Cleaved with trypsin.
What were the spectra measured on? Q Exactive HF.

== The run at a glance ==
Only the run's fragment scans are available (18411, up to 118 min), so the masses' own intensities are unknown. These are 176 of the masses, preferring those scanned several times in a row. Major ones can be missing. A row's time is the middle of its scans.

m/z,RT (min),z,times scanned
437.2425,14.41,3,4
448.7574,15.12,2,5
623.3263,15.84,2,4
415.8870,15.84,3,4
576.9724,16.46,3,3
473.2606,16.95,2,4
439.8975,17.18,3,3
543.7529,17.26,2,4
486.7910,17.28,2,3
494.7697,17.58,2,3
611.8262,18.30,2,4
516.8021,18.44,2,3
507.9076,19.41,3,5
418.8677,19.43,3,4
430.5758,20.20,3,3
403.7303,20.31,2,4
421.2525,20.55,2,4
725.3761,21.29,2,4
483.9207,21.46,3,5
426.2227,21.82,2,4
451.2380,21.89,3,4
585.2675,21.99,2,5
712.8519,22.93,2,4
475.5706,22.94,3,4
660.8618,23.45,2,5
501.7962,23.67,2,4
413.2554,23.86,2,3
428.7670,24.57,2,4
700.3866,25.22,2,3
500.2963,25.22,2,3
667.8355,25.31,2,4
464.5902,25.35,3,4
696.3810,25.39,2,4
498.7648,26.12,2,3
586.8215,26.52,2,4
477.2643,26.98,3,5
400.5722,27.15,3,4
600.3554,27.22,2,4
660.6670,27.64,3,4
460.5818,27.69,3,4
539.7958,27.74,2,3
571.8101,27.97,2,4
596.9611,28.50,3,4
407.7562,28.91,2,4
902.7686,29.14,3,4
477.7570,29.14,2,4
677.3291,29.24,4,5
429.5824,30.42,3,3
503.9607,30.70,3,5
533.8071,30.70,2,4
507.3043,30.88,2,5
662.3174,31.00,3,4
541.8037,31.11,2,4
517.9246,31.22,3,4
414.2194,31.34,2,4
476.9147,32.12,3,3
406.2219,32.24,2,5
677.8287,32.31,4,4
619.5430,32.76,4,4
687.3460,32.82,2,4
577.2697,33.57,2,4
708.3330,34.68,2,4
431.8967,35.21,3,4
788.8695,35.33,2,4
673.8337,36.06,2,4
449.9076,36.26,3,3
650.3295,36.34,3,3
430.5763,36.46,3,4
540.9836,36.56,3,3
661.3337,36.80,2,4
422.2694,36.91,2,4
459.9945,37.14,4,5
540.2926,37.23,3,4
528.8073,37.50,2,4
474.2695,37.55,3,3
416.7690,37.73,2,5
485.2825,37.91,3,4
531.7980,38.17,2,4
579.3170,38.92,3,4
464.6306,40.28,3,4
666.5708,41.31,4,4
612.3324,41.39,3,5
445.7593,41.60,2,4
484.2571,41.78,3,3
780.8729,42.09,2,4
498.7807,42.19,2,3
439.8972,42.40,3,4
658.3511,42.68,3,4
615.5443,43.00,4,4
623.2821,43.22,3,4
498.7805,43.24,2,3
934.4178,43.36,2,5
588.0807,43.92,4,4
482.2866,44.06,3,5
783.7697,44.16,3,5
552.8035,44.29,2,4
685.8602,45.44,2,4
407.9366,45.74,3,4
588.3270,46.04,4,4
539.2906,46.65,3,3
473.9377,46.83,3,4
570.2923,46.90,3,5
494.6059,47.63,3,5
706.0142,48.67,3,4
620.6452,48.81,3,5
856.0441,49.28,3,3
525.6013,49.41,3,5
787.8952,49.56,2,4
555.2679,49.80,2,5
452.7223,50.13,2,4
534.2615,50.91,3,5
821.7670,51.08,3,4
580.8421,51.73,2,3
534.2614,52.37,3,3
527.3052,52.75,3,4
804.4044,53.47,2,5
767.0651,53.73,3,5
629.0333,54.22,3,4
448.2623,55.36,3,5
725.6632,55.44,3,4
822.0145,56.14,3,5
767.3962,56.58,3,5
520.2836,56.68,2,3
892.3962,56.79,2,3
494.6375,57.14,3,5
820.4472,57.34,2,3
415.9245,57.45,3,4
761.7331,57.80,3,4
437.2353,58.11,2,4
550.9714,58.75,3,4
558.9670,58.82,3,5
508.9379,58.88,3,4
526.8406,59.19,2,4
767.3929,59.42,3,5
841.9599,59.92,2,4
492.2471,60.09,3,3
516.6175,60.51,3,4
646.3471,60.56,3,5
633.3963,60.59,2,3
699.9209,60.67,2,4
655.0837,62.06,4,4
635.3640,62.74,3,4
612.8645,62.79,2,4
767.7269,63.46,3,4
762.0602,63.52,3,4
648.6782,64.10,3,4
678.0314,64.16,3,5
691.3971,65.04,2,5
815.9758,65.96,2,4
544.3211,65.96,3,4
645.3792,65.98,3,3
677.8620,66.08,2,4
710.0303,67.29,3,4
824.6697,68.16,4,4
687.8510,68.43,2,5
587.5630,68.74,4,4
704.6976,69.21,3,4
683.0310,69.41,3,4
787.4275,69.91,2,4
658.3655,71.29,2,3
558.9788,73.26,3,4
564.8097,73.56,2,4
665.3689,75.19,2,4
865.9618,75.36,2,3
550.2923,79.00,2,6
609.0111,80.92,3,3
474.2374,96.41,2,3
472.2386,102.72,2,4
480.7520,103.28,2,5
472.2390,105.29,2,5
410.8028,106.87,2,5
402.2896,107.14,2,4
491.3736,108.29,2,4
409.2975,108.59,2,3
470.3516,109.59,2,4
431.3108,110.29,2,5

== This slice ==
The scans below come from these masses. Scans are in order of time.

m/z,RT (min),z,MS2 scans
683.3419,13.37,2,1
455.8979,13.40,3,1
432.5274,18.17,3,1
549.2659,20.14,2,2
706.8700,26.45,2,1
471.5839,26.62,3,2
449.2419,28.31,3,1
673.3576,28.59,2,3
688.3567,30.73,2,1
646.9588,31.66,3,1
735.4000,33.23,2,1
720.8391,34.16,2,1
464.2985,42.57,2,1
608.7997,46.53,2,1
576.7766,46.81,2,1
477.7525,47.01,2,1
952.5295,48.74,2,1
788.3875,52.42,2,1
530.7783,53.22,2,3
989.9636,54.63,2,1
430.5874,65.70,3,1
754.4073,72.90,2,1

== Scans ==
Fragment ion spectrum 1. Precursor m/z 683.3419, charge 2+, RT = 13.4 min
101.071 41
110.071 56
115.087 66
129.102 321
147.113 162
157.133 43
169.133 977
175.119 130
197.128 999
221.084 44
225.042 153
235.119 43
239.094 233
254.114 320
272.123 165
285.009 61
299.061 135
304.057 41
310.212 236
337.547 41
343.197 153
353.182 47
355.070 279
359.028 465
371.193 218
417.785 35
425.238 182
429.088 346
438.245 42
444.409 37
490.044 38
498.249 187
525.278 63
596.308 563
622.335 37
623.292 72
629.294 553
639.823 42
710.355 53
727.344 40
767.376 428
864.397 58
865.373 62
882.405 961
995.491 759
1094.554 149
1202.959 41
Interpretation: SSPVLN[Deamidated]GGQSGPHK, confident
Peak assignments:
ion	m/z
immonium Q	101.071
immonium H	110.071
y1-H2O	129.102
y1	147.113
internal PV-CO	169.133
internal PV	197.128
internal PH	235.119
b3-H2O	254.114
b3	272.123
internal PVL	310.212
a4	343.197
b4-H2O	353.182
b4	371.193
internal PVLN[Deamidated]	425.238
y4	438.245
y10 2+	498.249
y5	525.278
y12 2+	596.308
y13 2+	639.823
y7	710.355
y8	767.376
y9-H2O	864.397
y9-NH3	865.373
y9	882.405
y10	995.491
y11	1094.554

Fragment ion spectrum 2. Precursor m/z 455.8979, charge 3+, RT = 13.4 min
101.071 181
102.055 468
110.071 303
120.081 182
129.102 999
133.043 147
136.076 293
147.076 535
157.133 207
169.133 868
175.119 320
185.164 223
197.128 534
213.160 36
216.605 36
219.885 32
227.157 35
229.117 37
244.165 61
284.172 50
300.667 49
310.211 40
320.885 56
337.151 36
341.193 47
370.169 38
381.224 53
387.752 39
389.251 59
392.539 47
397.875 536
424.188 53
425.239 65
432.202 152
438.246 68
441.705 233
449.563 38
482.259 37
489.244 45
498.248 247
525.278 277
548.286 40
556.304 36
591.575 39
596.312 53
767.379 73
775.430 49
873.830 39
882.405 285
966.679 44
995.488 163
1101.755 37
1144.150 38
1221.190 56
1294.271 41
The same neutral mass as scan 1, in a different charge state and at about the same time. The peaks in common include scan 1's y4, y5, y8, y9, y10, y10 2+ and y12 2+.
Interpretation: SSPVLN[Deamidated]GGQSGPHK, confident
Peak assignments:
ion	m/z
immonium Q	101.071
immonium H	110.071
y1-H2O	129.102
a2	147.076
y2	284.172
internal PVL	310.211
internal QSGP	370.169
y3	381.224
y12 3+	397.875
internal PVLN[Deamidated]	425.239
y4	438.246
y9 2+	441.705
internal PVLN[Deamidated]G	482.259
y10-H2O 2+	489.244
y10 2+	498.248
y5	525.278
y12 2+	596.312
y8	767.379
y9	882.405
y10	995.488

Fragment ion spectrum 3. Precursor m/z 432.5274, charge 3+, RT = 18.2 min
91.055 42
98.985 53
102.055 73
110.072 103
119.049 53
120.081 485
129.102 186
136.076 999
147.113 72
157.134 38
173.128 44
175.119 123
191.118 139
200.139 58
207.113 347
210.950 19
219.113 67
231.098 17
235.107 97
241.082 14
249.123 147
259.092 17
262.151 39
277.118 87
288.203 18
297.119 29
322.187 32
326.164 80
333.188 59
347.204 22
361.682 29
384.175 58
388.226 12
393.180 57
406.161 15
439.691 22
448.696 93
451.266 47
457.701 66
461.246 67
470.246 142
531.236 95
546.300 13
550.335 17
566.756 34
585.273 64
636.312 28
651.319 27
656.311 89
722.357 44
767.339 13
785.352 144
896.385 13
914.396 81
Interpretation: YAFEEADHASR, confident
Peak assignments:
ion	m/z
immonium E	102.055
immonium H	110.072
immonium F	120.081
immonium Y	136.076
y1	175.119
internal AF-CO	191.118
a2	207.113
internal AF	219.113
internal EE-CO	231.098
b2	235.107
internal EE-H2O	241.082
internal FE-CO	249.123
internal EE	259.092
y2	262.151
internal FE	277.118
y3	333.188
y7-H2O 2+	384.175
y7 2+	393.180
internal FEE	406.161
y8-H2O 2+	448.696
y8 2+	457.701
y4	470.246
y9 2+	531.236
y10 2+	566.756
y5	585.273
y6	656.311
y7-H2O	767.339
y7	785.352
y8-H2O	896.385
y8	914.396

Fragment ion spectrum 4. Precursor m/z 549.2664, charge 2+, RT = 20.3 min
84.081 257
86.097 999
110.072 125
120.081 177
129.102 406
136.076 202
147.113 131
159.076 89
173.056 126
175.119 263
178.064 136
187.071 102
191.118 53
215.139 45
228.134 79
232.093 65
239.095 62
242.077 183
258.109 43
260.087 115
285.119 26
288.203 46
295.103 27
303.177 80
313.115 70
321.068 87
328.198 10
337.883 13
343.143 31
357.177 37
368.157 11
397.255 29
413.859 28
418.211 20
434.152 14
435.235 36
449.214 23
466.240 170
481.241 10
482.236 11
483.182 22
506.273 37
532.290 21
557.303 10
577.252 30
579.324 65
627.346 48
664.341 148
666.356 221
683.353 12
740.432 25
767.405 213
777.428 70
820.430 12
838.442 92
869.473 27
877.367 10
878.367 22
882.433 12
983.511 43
Interpretation: DGSATSIYGAR, confident
Peak assignments:
ion	m/z
immonium L/I	86.097
immonium Y	136.076
internal SA	159.076
b2	173.056
y1	175.119
a3	232.093
b3-H2O	242.077
b3	260.087
y3	303.177
b4-H2O	313.115
y4-NH3	449.214
y4	466.240
y5	579.324
y6	666.356
y7	767.405
y8-H2O	820.430
y8	838.442

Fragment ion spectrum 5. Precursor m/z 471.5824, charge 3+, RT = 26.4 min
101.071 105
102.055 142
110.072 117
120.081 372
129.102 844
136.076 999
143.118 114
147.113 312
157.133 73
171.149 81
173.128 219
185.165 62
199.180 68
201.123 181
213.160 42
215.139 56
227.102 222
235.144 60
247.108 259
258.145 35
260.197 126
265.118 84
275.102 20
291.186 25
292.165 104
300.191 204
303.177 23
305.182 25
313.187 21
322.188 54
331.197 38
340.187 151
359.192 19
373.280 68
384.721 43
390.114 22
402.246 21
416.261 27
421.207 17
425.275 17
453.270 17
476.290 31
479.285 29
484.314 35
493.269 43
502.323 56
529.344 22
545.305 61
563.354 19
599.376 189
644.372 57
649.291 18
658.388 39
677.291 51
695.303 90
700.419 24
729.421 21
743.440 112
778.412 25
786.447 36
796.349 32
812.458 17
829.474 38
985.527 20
Interpretation: EYYKETPEILK, confident
Peak assignments:
ion	m/z
a1	102.055
y1-H2O	129.102
immonium Y	136.076
y1	147.113
y2	260.197
a2	265.118
b2-H2O	275.102
y5-H2O 2+	291.186
y5 2+	300.191
internal PEI	340.187
internal KET	359.192
y3	373.280
internal YKE	421.207
internal PEIL	453.270
y8 2+	479.285
y4-H2O	484.314
y4	502.323
y5	599.376
b5-H2O	695.303
y6	700.419
b6-H2O	796.349
y7	829.474

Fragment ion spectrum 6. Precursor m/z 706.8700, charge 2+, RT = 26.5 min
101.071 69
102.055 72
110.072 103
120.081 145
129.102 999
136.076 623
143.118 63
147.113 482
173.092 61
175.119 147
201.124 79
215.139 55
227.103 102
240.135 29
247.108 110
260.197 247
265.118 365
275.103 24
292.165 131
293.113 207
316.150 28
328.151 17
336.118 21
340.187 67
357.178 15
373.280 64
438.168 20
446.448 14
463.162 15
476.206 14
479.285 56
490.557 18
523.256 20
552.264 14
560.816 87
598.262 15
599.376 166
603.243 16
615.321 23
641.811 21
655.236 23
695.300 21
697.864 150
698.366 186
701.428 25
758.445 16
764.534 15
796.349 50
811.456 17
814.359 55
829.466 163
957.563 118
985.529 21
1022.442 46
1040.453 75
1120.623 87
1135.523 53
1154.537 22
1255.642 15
The same neutral mass as scan 5, in a different charge state and at about the same time. Recurring here: scan 5's y1, y2, y3, y5, y7 and y8 2+.
Interpretation: EYYKETPEILK, confident
Peak assignments:
ion	m/z
a1	102.055
y1-H2O	129.102
immonium Y	136.076
y1	147.113
internal PE	227.103
y2	260.197
a2	265.118
b2-H2O	275.103
internal YK	292.165
b2	293.113
internal ETP	328.151
internal PEI	340.187
y3	373.280
b3-H2O	438.168
y8 2+	479.285
y9 2+	560.816
y5	599.376
b5-H2O	695.300
p-H2O 2+	697.864
p-H2O 2+ iso1	698.366
b6-H2O	796.349
y7-H2O	811.456
b6	814.359
y7	829.466
y8	957.563
b8-H2O	1022.442
b8	1040.453
y9	1120.623
b9-H2O	1135.523

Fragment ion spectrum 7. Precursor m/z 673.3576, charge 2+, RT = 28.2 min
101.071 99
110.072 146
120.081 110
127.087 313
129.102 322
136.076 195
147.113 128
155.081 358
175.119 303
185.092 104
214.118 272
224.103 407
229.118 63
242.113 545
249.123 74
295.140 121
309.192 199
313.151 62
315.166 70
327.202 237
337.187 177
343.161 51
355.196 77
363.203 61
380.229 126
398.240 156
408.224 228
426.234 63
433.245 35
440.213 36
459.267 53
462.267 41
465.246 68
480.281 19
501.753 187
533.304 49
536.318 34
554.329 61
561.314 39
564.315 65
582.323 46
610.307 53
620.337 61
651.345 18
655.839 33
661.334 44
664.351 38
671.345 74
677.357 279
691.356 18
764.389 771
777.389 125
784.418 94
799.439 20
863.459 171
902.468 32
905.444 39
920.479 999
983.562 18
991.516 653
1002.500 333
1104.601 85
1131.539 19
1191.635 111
Interpretation: GPSLAGVSGSASSIR, confident
Peak assignments:
ion	m/z
a2	127.087
b2	155.081
y1	175.119
internal PS	185.092
a3	214.118
b3-H2O	224.103
b3	242.113
internal AGVS	315.166
a4	327.202
b4-H2O	337.187
b4	355.196
a5	398.240
b5-H2O	408.224
b5	426.234
y4	462.267
b6-H2O	465.246
y5	533.304
a7	554.329
b7-H2O	564.315
b7	582.323
y6	620.337
b8-H2O	651.345
p-H2O 2+	664.351
y7	677.357
y8	764.389
y9	863.459
y10-H2O	902.468
y10	920.479
y11	991.516
y12	1104.601
y13	1191.635

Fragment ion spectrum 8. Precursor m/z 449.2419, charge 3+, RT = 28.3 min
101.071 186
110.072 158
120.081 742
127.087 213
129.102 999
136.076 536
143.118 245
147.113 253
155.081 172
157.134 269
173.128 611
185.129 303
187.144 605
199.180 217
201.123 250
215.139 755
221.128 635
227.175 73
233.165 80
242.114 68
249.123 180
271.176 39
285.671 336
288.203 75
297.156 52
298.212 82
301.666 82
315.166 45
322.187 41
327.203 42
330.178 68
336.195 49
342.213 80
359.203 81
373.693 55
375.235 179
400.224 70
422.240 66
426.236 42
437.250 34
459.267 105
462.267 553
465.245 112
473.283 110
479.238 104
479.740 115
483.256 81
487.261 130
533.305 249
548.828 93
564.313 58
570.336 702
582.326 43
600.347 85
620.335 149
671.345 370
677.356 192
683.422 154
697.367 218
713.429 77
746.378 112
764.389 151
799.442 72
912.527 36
Same neutral mass as scan 7, at another charge and at about the same time. Shared peaks include scan 7's b3, b5, b7, y4, y5, y6, y7 and y8.
Interpretation: GPSLAGVSGSASSIR, confident
Peak assignments:
ion	m/z
a2	127.087
b2	155.081
b3	242.114
y2-NH3	271.176
y2	288.203
y6-H2O 2+	301.666
internal AGVS	315.166
y7-H2O 2+	330.178
y8-H2O 2+	373.693
y3	375.235
b5	426.236
y4	462.267
b6-H2O	465.245
b6	483.256
y11-H2O 2+	487.261
y5	533.305
b7-H2O	564.313
b7	582.326
y6	620.335
y7	677.356
y8-H2O	746.378
y8	764.389

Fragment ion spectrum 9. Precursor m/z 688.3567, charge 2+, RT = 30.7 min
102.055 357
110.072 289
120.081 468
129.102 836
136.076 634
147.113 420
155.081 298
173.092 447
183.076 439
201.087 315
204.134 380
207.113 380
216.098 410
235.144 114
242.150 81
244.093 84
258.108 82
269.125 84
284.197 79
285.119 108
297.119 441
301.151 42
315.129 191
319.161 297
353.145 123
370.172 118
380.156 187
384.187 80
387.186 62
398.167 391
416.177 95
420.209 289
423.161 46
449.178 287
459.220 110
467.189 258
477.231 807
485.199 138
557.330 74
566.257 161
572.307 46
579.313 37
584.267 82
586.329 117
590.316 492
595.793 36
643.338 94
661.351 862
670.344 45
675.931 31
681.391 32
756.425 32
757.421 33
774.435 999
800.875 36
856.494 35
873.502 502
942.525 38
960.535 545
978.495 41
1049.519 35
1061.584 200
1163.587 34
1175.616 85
Interpretation: EANTSVIALGTDGK, confident
Peak assignments:
ion	m/z
a1	102.055
y1-H2O	129.102
y1	147.113
a2	173.092
b2-H2O	183.076
b2	201.087
y2	204.134
internal NT	216.098
internal ALG	242.150
internal VIA	284.197
b3-H2O	297.119
y3-H2O	301.151
b3	315.129
y3	319.161
internal LGTD	387.186
b4-H2O	398.167
b4	416.177
y4	420.209
y5-H2O	459.220
y5	477.231
b5-H2O	485.199
y6-H2O	572.307
y12-H2O 2+	579.313
b6-H2O	584.267
y6	590.316
y7-H2O	643.338
y7	661.351
y8-H2O	756.425
y8	774.435
y9	873.502
y10-H2O	942.525
y10	960.535
y11	1061.584
y12	1175.616

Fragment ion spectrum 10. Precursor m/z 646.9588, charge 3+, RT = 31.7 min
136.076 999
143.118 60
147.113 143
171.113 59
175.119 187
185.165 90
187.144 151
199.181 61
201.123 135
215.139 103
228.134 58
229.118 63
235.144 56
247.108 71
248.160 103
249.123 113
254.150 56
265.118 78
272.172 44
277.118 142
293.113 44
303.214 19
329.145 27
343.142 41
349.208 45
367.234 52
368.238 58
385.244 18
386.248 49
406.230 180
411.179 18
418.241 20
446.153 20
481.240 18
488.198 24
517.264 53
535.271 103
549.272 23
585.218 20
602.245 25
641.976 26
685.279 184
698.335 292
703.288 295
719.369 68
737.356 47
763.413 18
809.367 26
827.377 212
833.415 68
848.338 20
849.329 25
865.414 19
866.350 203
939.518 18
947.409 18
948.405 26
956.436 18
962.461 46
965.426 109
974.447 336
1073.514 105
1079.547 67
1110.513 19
Interpretation: KEDDNTYVFEYEGTTK, confident
Peak assignments:
ion	m/z
immonium Y	136.076
y1	147.113
internal TY-H2O	247.108
y2	248.160
internal FE-CO	249.123
internal TY	265.118
internal FE	277.118
b5-NH3 2+	293.113
b6-H2O 2+	343.142
y3	349.208
y4	406.230
internal DDNT	446.153
b4	488.198
y5-H2O	517.264
y5	535.271
b5-NH3	585.218
b5	602.245
b6-H2O	685.279
y6	698.335
b6	703.288
y7-H2O	809.367
y7	827.377
b7-H2O	848.338
b7-NH3	849.329
b7	866.350
b8-H2O	947.409
y8-H2O	956.436
b8	965.426
y8	974.447
y9	1073.514

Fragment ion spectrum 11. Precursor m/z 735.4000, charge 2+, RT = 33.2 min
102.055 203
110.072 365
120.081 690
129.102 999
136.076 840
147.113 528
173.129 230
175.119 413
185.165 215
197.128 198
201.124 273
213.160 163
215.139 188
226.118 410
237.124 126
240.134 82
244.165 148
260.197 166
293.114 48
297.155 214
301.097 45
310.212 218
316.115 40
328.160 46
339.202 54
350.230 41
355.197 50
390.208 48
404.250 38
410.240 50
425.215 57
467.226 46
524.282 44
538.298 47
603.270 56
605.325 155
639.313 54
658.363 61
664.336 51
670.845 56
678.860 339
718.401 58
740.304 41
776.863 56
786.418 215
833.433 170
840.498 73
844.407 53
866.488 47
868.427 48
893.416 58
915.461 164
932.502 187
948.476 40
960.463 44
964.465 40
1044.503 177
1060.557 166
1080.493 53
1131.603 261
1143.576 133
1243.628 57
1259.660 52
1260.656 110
Interpretation: IPQAQVDLSNGSIK, confident
Peak assignments:
ion	m/z
y1-H2O	129.102
y1	147.113
y2	260.197
internal PQA	297.155
internal QAQ	328.160
b3	339.202
y4	404.250
b4	410.240
internal PQAQ	425.215
internal PQAQV	524.282
b5	538.298
y6	605.325
internal PQAQVD	639.313
y13 2+	678.860
y7	718.401
y8	833.433
y9	932.502
y10	1060.557
y11	1131.603
y12	1259.660

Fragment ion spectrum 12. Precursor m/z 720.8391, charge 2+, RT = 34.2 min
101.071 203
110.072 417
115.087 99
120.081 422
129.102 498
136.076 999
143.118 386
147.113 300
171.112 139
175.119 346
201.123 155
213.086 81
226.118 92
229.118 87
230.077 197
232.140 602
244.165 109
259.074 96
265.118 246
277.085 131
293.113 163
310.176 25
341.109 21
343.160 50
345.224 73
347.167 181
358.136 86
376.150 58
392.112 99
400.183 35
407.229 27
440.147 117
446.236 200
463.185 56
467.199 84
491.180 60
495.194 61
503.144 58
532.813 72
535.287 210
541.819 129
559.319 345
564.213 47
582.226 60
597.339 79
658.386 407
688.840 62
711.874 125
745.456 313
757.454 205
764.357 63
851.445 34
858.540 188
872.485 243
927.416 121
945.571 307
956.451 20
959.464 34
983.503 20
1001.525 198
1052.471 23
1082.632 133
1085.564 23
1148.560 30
Interpretation: YEM[Oxidation]EDVVIVDGR, confident
Peak assignments:
ion	m/z
immonium Y	136.076
y1	175.119
y2	232.140
internal EM[Oxidation]-H2O	259.074
a2	265.118
internal EM[Oxidation]	277.085
b2	293.113
y3	347.167
b3-CH4SO	376.150
internal M[Oxidation]ED	392.112
b3	440.147
y4	446.236
internal M[Oxidation]EDV	491.180
y5	559.319
y6	658.386
p-CH4SO 2+	688.840
y7	757.454
y8	872.485
y9	1001.525
y10	1148.560

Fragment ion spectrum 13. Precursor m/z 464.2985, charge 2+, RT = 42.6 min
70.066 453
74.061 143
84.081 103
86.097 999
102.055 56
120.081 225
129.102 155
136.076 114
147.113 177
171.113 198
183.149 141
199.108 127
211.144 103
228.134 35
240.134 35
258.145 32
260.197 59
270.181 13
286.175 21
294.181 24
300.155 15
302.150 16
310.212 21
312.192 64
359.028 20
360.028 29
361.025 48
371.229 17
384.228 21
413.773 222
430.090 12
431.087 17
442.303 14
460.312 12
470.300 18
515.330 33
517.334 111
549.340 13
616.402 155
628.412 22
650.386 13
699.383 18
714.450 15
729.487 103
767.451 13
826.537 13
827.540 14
Interpretation: TPLVGSLLK, confident
Peak assignments:
ion	m/z
immonium P	70.066
a1	74.061
immonium K-NH3	84.081
immonium L/I	86.097
y1-H2O	129.102
y1	147.113
a2	171.113
internal PL-CO	183.149
b2	199.108
internal PL	211.144
internal GSL-H2O	240.134
internal GSL	258.145
y2	260.197
internal LVG	270.181
b3-H2O	294.181
internal PLV	310.212
b3	312.192
internal GSLL	371.229
y8 2+	413.773
y4-H2O	442.303
y4	460.312
y5	517.334
y6	616.402
b7-H2O	650.386
y7	729.487
y8	826.537
y8 iso1	827.540

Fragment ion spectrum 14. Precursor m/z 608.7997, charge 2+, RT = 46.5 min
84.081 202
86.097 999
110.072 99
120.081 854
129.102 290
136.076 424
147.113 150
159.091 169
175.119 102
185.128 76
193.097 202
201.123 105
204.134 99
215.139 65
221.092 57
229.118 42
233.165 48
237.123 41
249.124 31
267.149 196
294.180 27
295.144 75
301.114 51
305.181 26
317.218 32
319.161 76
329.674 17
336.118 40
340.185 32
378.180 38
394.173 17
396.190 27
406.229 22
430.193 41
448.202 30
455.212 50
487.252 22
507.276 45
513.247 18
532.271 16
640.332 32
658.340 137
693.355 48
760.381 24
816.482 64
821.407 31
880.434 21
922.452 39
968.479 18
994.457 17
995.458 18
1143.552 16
Interpretation: FFTYPIEN[Deamidated]GK, confident
Peak assignments:
ion	m/z
immonium K-NH3	84.081
immonium L/I	86.097
immonium F	120.081
y1-H2O	129.102
immonium Y	136.076
y1	147.113
y2	204.134
internal FT	249.124
a2	267.149
b2	295.144
y3	319.161
y6 2+	329.674
internal PIE	340.185
b3-H2O	378.180
b3	396.190
y4-H2O	430.193
y4	448.202
internal PIEN[Deamidated]	455.212
y6-H2O	640.332
y6	658.340
y7	821.407
y8	922.452
b8-H2O	995.458

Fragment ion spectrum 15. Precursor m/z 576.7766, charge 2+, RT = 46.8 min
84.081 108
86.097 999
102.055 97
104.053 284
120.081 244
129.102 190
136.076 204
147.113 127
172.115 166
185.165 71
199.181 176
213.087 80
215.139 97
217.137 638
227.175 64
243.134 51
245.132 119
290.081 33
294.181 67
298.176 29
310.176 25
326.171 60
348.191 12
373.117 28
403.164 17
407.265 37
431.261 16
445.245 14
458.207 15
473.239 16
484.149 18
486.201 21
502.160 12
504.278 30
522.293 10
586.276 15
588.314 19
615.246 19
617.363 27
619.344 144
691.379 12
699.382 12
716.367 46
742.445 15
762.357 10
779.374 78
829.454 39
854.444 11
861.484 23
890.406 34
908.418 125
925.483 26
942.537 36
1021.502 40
Interpretation: MLEC[Carbamidomethyl]PDIFK, confident
Peak assignments:
ion	m/z
immonium K-NH3	84.081
immonium L/I	86.097
immonium E	102.055
immonium M	104.053
immonium F	120.081
y1-H2O	129.102
y1	147.113
internal PD	213.087
internal LE-CO	215.139
a2	217.137
internal LE	243.134
b2	245.132
internal EC[Carbamidomethyl]	290.081
y2	294.181
y5 2+	310.176
internal PDI	326.171
internal C[Carbamidomethyl]PD	373.117
internal LEC[Carbamidomethyl]	403.164
y3	407.265
internal PDIF	473.239
internal C[Carbamidomethyl]PDI	486.201
internal EC[Carbamidomethyl]PD	502.160
y4-H2O	504.278
y4	522.293
y5	619.344
y6	779.374
y7-H2O	890.406
y7	908.418
y8	1021.502

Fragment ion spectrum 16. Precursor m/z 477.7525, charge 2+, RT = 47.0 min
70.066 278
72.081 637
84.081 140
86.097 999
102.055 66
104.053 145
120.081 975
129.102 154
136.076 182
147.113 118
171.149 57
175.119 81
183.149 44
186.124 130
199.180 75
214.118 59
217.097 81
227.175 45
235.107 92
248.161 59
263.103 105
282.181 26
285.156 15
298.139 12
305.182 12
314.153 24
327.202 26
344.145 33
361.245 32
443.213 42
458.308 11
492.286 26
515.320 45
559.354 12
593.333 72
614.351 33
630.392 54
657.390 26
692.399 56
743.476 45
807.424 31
Interpretation: FDVTMLTK, confident
Peak assignments:
ion	m/z
immonium V	72.081
immonium K-NH3	84.081
immonium L/I	86.097
immonium M	104.053
immonium F	120.081
y1-H2O	129.102
y1	147.113
a2	235.107
y2	248.161
b2	263.103
y3	361.245
y4	492.286
y5	593.333
y6	692.399
y7	807.424

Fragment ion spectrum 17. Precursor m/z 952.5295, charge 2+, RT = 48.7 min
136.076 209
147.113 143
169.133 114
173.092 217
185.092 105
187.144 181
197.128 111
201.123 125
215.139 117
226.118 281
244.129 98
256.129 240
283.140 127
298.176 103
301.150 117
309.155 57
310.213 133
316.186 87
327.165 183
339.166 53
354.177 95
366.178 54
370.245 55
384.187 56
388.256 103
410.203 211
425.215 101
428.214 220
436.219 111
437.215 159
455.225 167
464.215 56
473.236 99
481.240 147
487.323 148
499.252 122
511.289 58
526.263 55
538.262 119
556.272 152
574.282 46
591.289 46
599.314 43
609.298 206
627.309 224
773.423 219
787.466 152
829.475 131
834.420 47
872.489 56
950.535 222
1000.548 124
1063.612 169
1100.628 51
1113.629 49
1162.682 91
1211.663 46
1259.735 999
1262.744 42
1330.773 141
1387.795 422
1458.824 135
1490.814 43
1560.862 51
Interpretation: ATATTAGAPVIYSNVVQIK, confident
Peak assignments:
ion	m/z
immonium Y	136.076
y1	147.113
internal PV-CO	169.133
b2	173.092
internal PV	197.128
b3-H2O	226.118
b3	244.129
internal SNV-H2O	283.140
internal SNV	301.150
internal PVI	310.213
b4-H2O	327.165
y3-H2O	370.245
y3	388.256
b5-H2O	428.214
internal YSNV	464.215
y4	487.323
b6-H2O	499.252
b7-H2O	556.272
b7	574.282
b8-H2O	627.309
y7	787.466
y8	950.535
y9	1063.612
y10	1162.682
y11	1259.735
y12	1330.773
y13	1387.795
y14	1458.824

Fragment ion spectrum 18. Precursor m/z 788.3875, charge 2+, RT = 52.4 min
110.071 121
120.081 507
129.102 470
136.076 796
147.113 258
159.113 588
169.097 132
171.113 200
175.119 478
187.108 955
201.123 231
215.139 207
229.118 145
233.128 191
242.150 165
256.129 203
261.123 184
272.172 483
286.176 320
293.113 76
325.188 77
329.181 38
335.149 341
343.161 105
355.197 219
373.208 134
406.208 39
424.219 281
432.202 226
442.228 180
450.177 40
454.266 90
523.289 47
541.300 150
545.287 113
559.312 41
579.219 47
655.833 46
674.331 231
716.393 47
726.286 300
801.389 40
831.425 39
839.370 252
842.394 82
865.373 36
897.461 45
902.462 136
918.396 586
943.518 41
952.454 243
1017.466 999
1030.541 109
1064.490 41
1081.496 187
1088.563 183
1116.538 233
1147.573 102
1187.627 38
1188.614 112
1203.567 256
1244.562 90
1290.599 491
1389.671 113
Interpretation: SVVSSVVQ[Deamidated]DELC[Carbamidomethyl]PR, confident
Peak assignments:
ion	m/z
a2	159.113
b2-H2O	169.097
y1	175.119
b2	187.108
internal VQ[Deamidated]-CO	201.123
internal VQ[Deamidated]	229.118
y2	272.172
b3	286.176
b4-H2O	355.197
b4	373.208
y3	432.202
b5-H2O	442.228
b6-H2O	541.300
y4	545.287
b6	559.312
y5	674.331
y7	918.396
y8	1017.466
y9	1116.538
y10	1203.567
y11	1290.599
y12	1389.671

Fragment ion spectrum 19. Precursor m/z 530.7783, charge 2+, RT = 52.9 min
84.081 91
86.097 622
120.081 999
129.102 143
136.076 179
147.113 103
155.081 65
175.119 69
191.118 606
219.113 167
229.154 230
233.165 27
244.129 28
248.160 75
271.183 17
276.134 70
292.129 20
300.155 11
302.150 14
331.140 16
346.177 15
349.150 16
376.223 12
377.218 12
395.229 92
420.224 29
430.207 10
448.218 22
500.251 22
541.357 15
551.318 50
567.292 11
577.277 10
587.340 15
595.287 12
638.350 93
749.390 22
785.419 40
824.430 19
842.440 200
Interpretation: none found

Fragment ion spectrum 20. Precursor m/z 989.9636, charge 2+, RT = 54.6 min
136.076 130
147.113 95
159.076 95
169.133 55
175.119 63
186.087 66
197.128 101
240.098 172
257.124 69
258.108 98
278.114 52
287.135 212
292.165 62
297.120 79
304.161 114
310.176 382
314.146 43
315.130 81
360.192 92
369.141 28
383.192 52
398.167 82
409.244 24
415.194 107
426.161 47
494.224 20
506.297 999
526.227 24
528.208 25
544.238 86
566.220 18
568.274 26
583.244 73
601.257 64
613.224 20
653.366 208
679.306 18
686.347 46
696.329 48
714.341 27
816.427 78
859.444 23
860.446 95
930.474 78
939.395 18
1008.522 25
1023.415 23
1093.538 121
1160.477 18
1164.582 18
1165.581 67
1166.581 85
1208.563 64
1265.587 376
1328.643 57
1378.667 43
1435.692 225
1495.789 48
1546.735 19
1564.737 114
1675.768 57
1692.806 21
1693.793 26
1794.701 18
Interpretation: TGQQEGIGDYNYFPVYK, confident
Peak assignments:
ion	m/z
immonium Y	136.076
y1	147.113
b2	159.076
internal PV-CO	169.133
internal GQ	186.087
internal PV	197.128
internal QE-H2O	240.098
internal QQ	257.124
internal QE	258.108
internal YN	278.114
b3	287.135
y2-H2O	292.165
internal QEG-H2O	297.120
y2	310.176
internal GQQ	314.146
internal QEG	315.130
internal PVY	360.192
b4-NH3	398.167
y3	409.244
b4	415.194
y4	506.297
b5-H2O	526.227
b5	544.238
b6-H2O	583.244
b6	601.257
y5	653.366
a7	686.347
b7-H2O	696.329
b7	714.341
y6	816.427
y7	930.474
y8	1093.538
y9	1208.563
y10	1265.587
y11	1378.667
y12	1435.692
y13	1564.737
y14-NH3	1675.768

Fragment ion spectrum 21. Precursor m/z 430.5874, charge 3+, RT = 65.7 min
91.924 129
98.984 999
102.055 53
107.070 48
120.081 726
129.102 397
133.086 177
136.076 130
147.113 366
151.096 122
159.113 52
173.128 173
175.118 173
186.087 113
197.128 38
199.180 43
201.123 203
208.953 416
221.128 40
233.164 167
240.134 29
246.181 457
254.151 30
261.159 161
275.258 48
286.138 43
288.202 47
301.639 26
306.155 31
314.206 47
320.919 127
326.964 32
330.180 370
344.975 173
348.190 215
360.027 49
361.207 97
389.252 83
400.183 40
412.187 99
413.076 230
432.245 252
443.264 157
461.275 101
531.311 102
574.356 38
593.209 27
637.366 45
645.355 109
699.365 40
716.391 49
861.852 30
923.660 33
Interpretation: IFSLLANVADVK, confident
Peak assignments:
ion	m/z
immonium F	120.081
y1-H2O	129.102
y1	147.113
internal SL-CO	173.128
internal AN	186.087
internal SL	201.123
a2	233.164
y2	246.181
b2	261.159
internal VAD	286.138
internal SLL	314.206
b3-H2O	330.180
b3	348.190
y3	361.207
internal NVAD	400.183
y4	432.245
b4-H2O	443.264
b4	461.275
y5	531.311
b5	574.356
y6	645.355
y7-NH3	699.365
y7	716.391

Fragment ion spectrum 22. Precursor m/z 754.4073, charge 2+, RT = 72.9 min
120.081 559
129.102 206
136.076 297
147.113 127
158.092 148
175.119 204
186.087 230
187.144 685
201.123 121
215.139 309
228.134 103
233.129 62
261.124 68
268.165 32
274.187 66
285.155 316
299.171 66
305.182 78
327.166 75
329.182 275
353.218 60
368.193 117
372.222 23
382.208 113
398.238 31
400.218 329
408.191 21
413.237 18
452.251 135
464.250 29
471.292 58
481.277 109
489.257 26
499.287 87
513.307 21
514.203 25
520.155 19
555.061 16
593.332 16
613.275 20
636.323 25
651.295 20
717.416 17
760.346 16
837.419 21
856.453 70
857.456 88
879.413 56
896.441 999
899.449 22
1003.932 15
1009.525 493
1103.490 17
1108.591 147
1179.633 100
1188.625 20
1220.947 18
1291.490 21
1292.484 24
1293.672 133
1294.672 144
Interpretation: TINAVIPYFGWAR, confident
Peak assignments:
ion	m/z
immonium F	120.081
immonium Y	136.076
y1-NH3	158.092
y1	175.119
internal NA	186.087
a2	187.144
b2	215.139
internal IN	228.134
internal PY-CO	233.129
internal PY	261.124
internal NAV	285.155
internal INA	299.171
b3	329.182
a4	372.222
b4-H2O	382.208
internal INAV	398.238
b4	400.218
internal PYF	408.191
a5	471.292
b5-H2O	481.277
y4	489.257
b5	499.287
y5	636.323
internal PYFGW	651.295
y7-NH3	879.413
y7	896.441
y8	1009.525
y9	1108.591
y10	1179.633
y11	1293.672
y11 iso1	1294.672

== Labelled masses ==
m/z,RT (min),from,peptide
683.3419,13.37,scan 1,SSPVLN[Deamidated]GGQSGPHK
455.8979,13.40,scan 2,SSPVLN[Deamidated]GGQSGPHK
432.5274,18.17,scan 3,YAFEEADHASR
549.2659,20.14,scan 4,DGSATSIYGAR
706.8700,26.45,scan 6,EYYKETPEILK
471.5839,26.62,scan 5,EYYKETPEILK
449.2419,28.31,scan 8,GPSLAGVSGSASSIR
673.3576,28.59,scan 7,GPSLAGVSGSASSIR
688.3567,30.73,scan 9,EANTSVIALGTDGK
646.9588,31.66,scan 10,KEDDNTYVFEYEGTTK
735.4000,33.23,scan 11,IPQAQVDLSNGSIK
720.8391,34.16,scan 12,YEM[Oxidation]EDVVIVDGR
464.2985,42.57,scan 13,TPLVGSLLK
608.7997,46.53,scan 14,FFTYPIEN[Deamidated]GK
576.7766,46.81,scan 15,MLEC[Carbamidomethyl]PDIFK
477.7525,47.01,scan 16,FDVTMLTK
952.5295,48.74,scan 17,ATATTAGAPVIYSNVVQIK
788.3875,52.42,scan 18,SVVSSVVQ[Deamidated]DELC[Carbamidomethyl]PR
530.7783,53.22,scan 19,unknown
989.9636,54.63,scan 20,TGQQEGIGDYNYFPVYK
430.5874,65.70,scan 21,IFSLLANVADVK
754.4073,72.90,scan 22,TINAVIPYFGWAR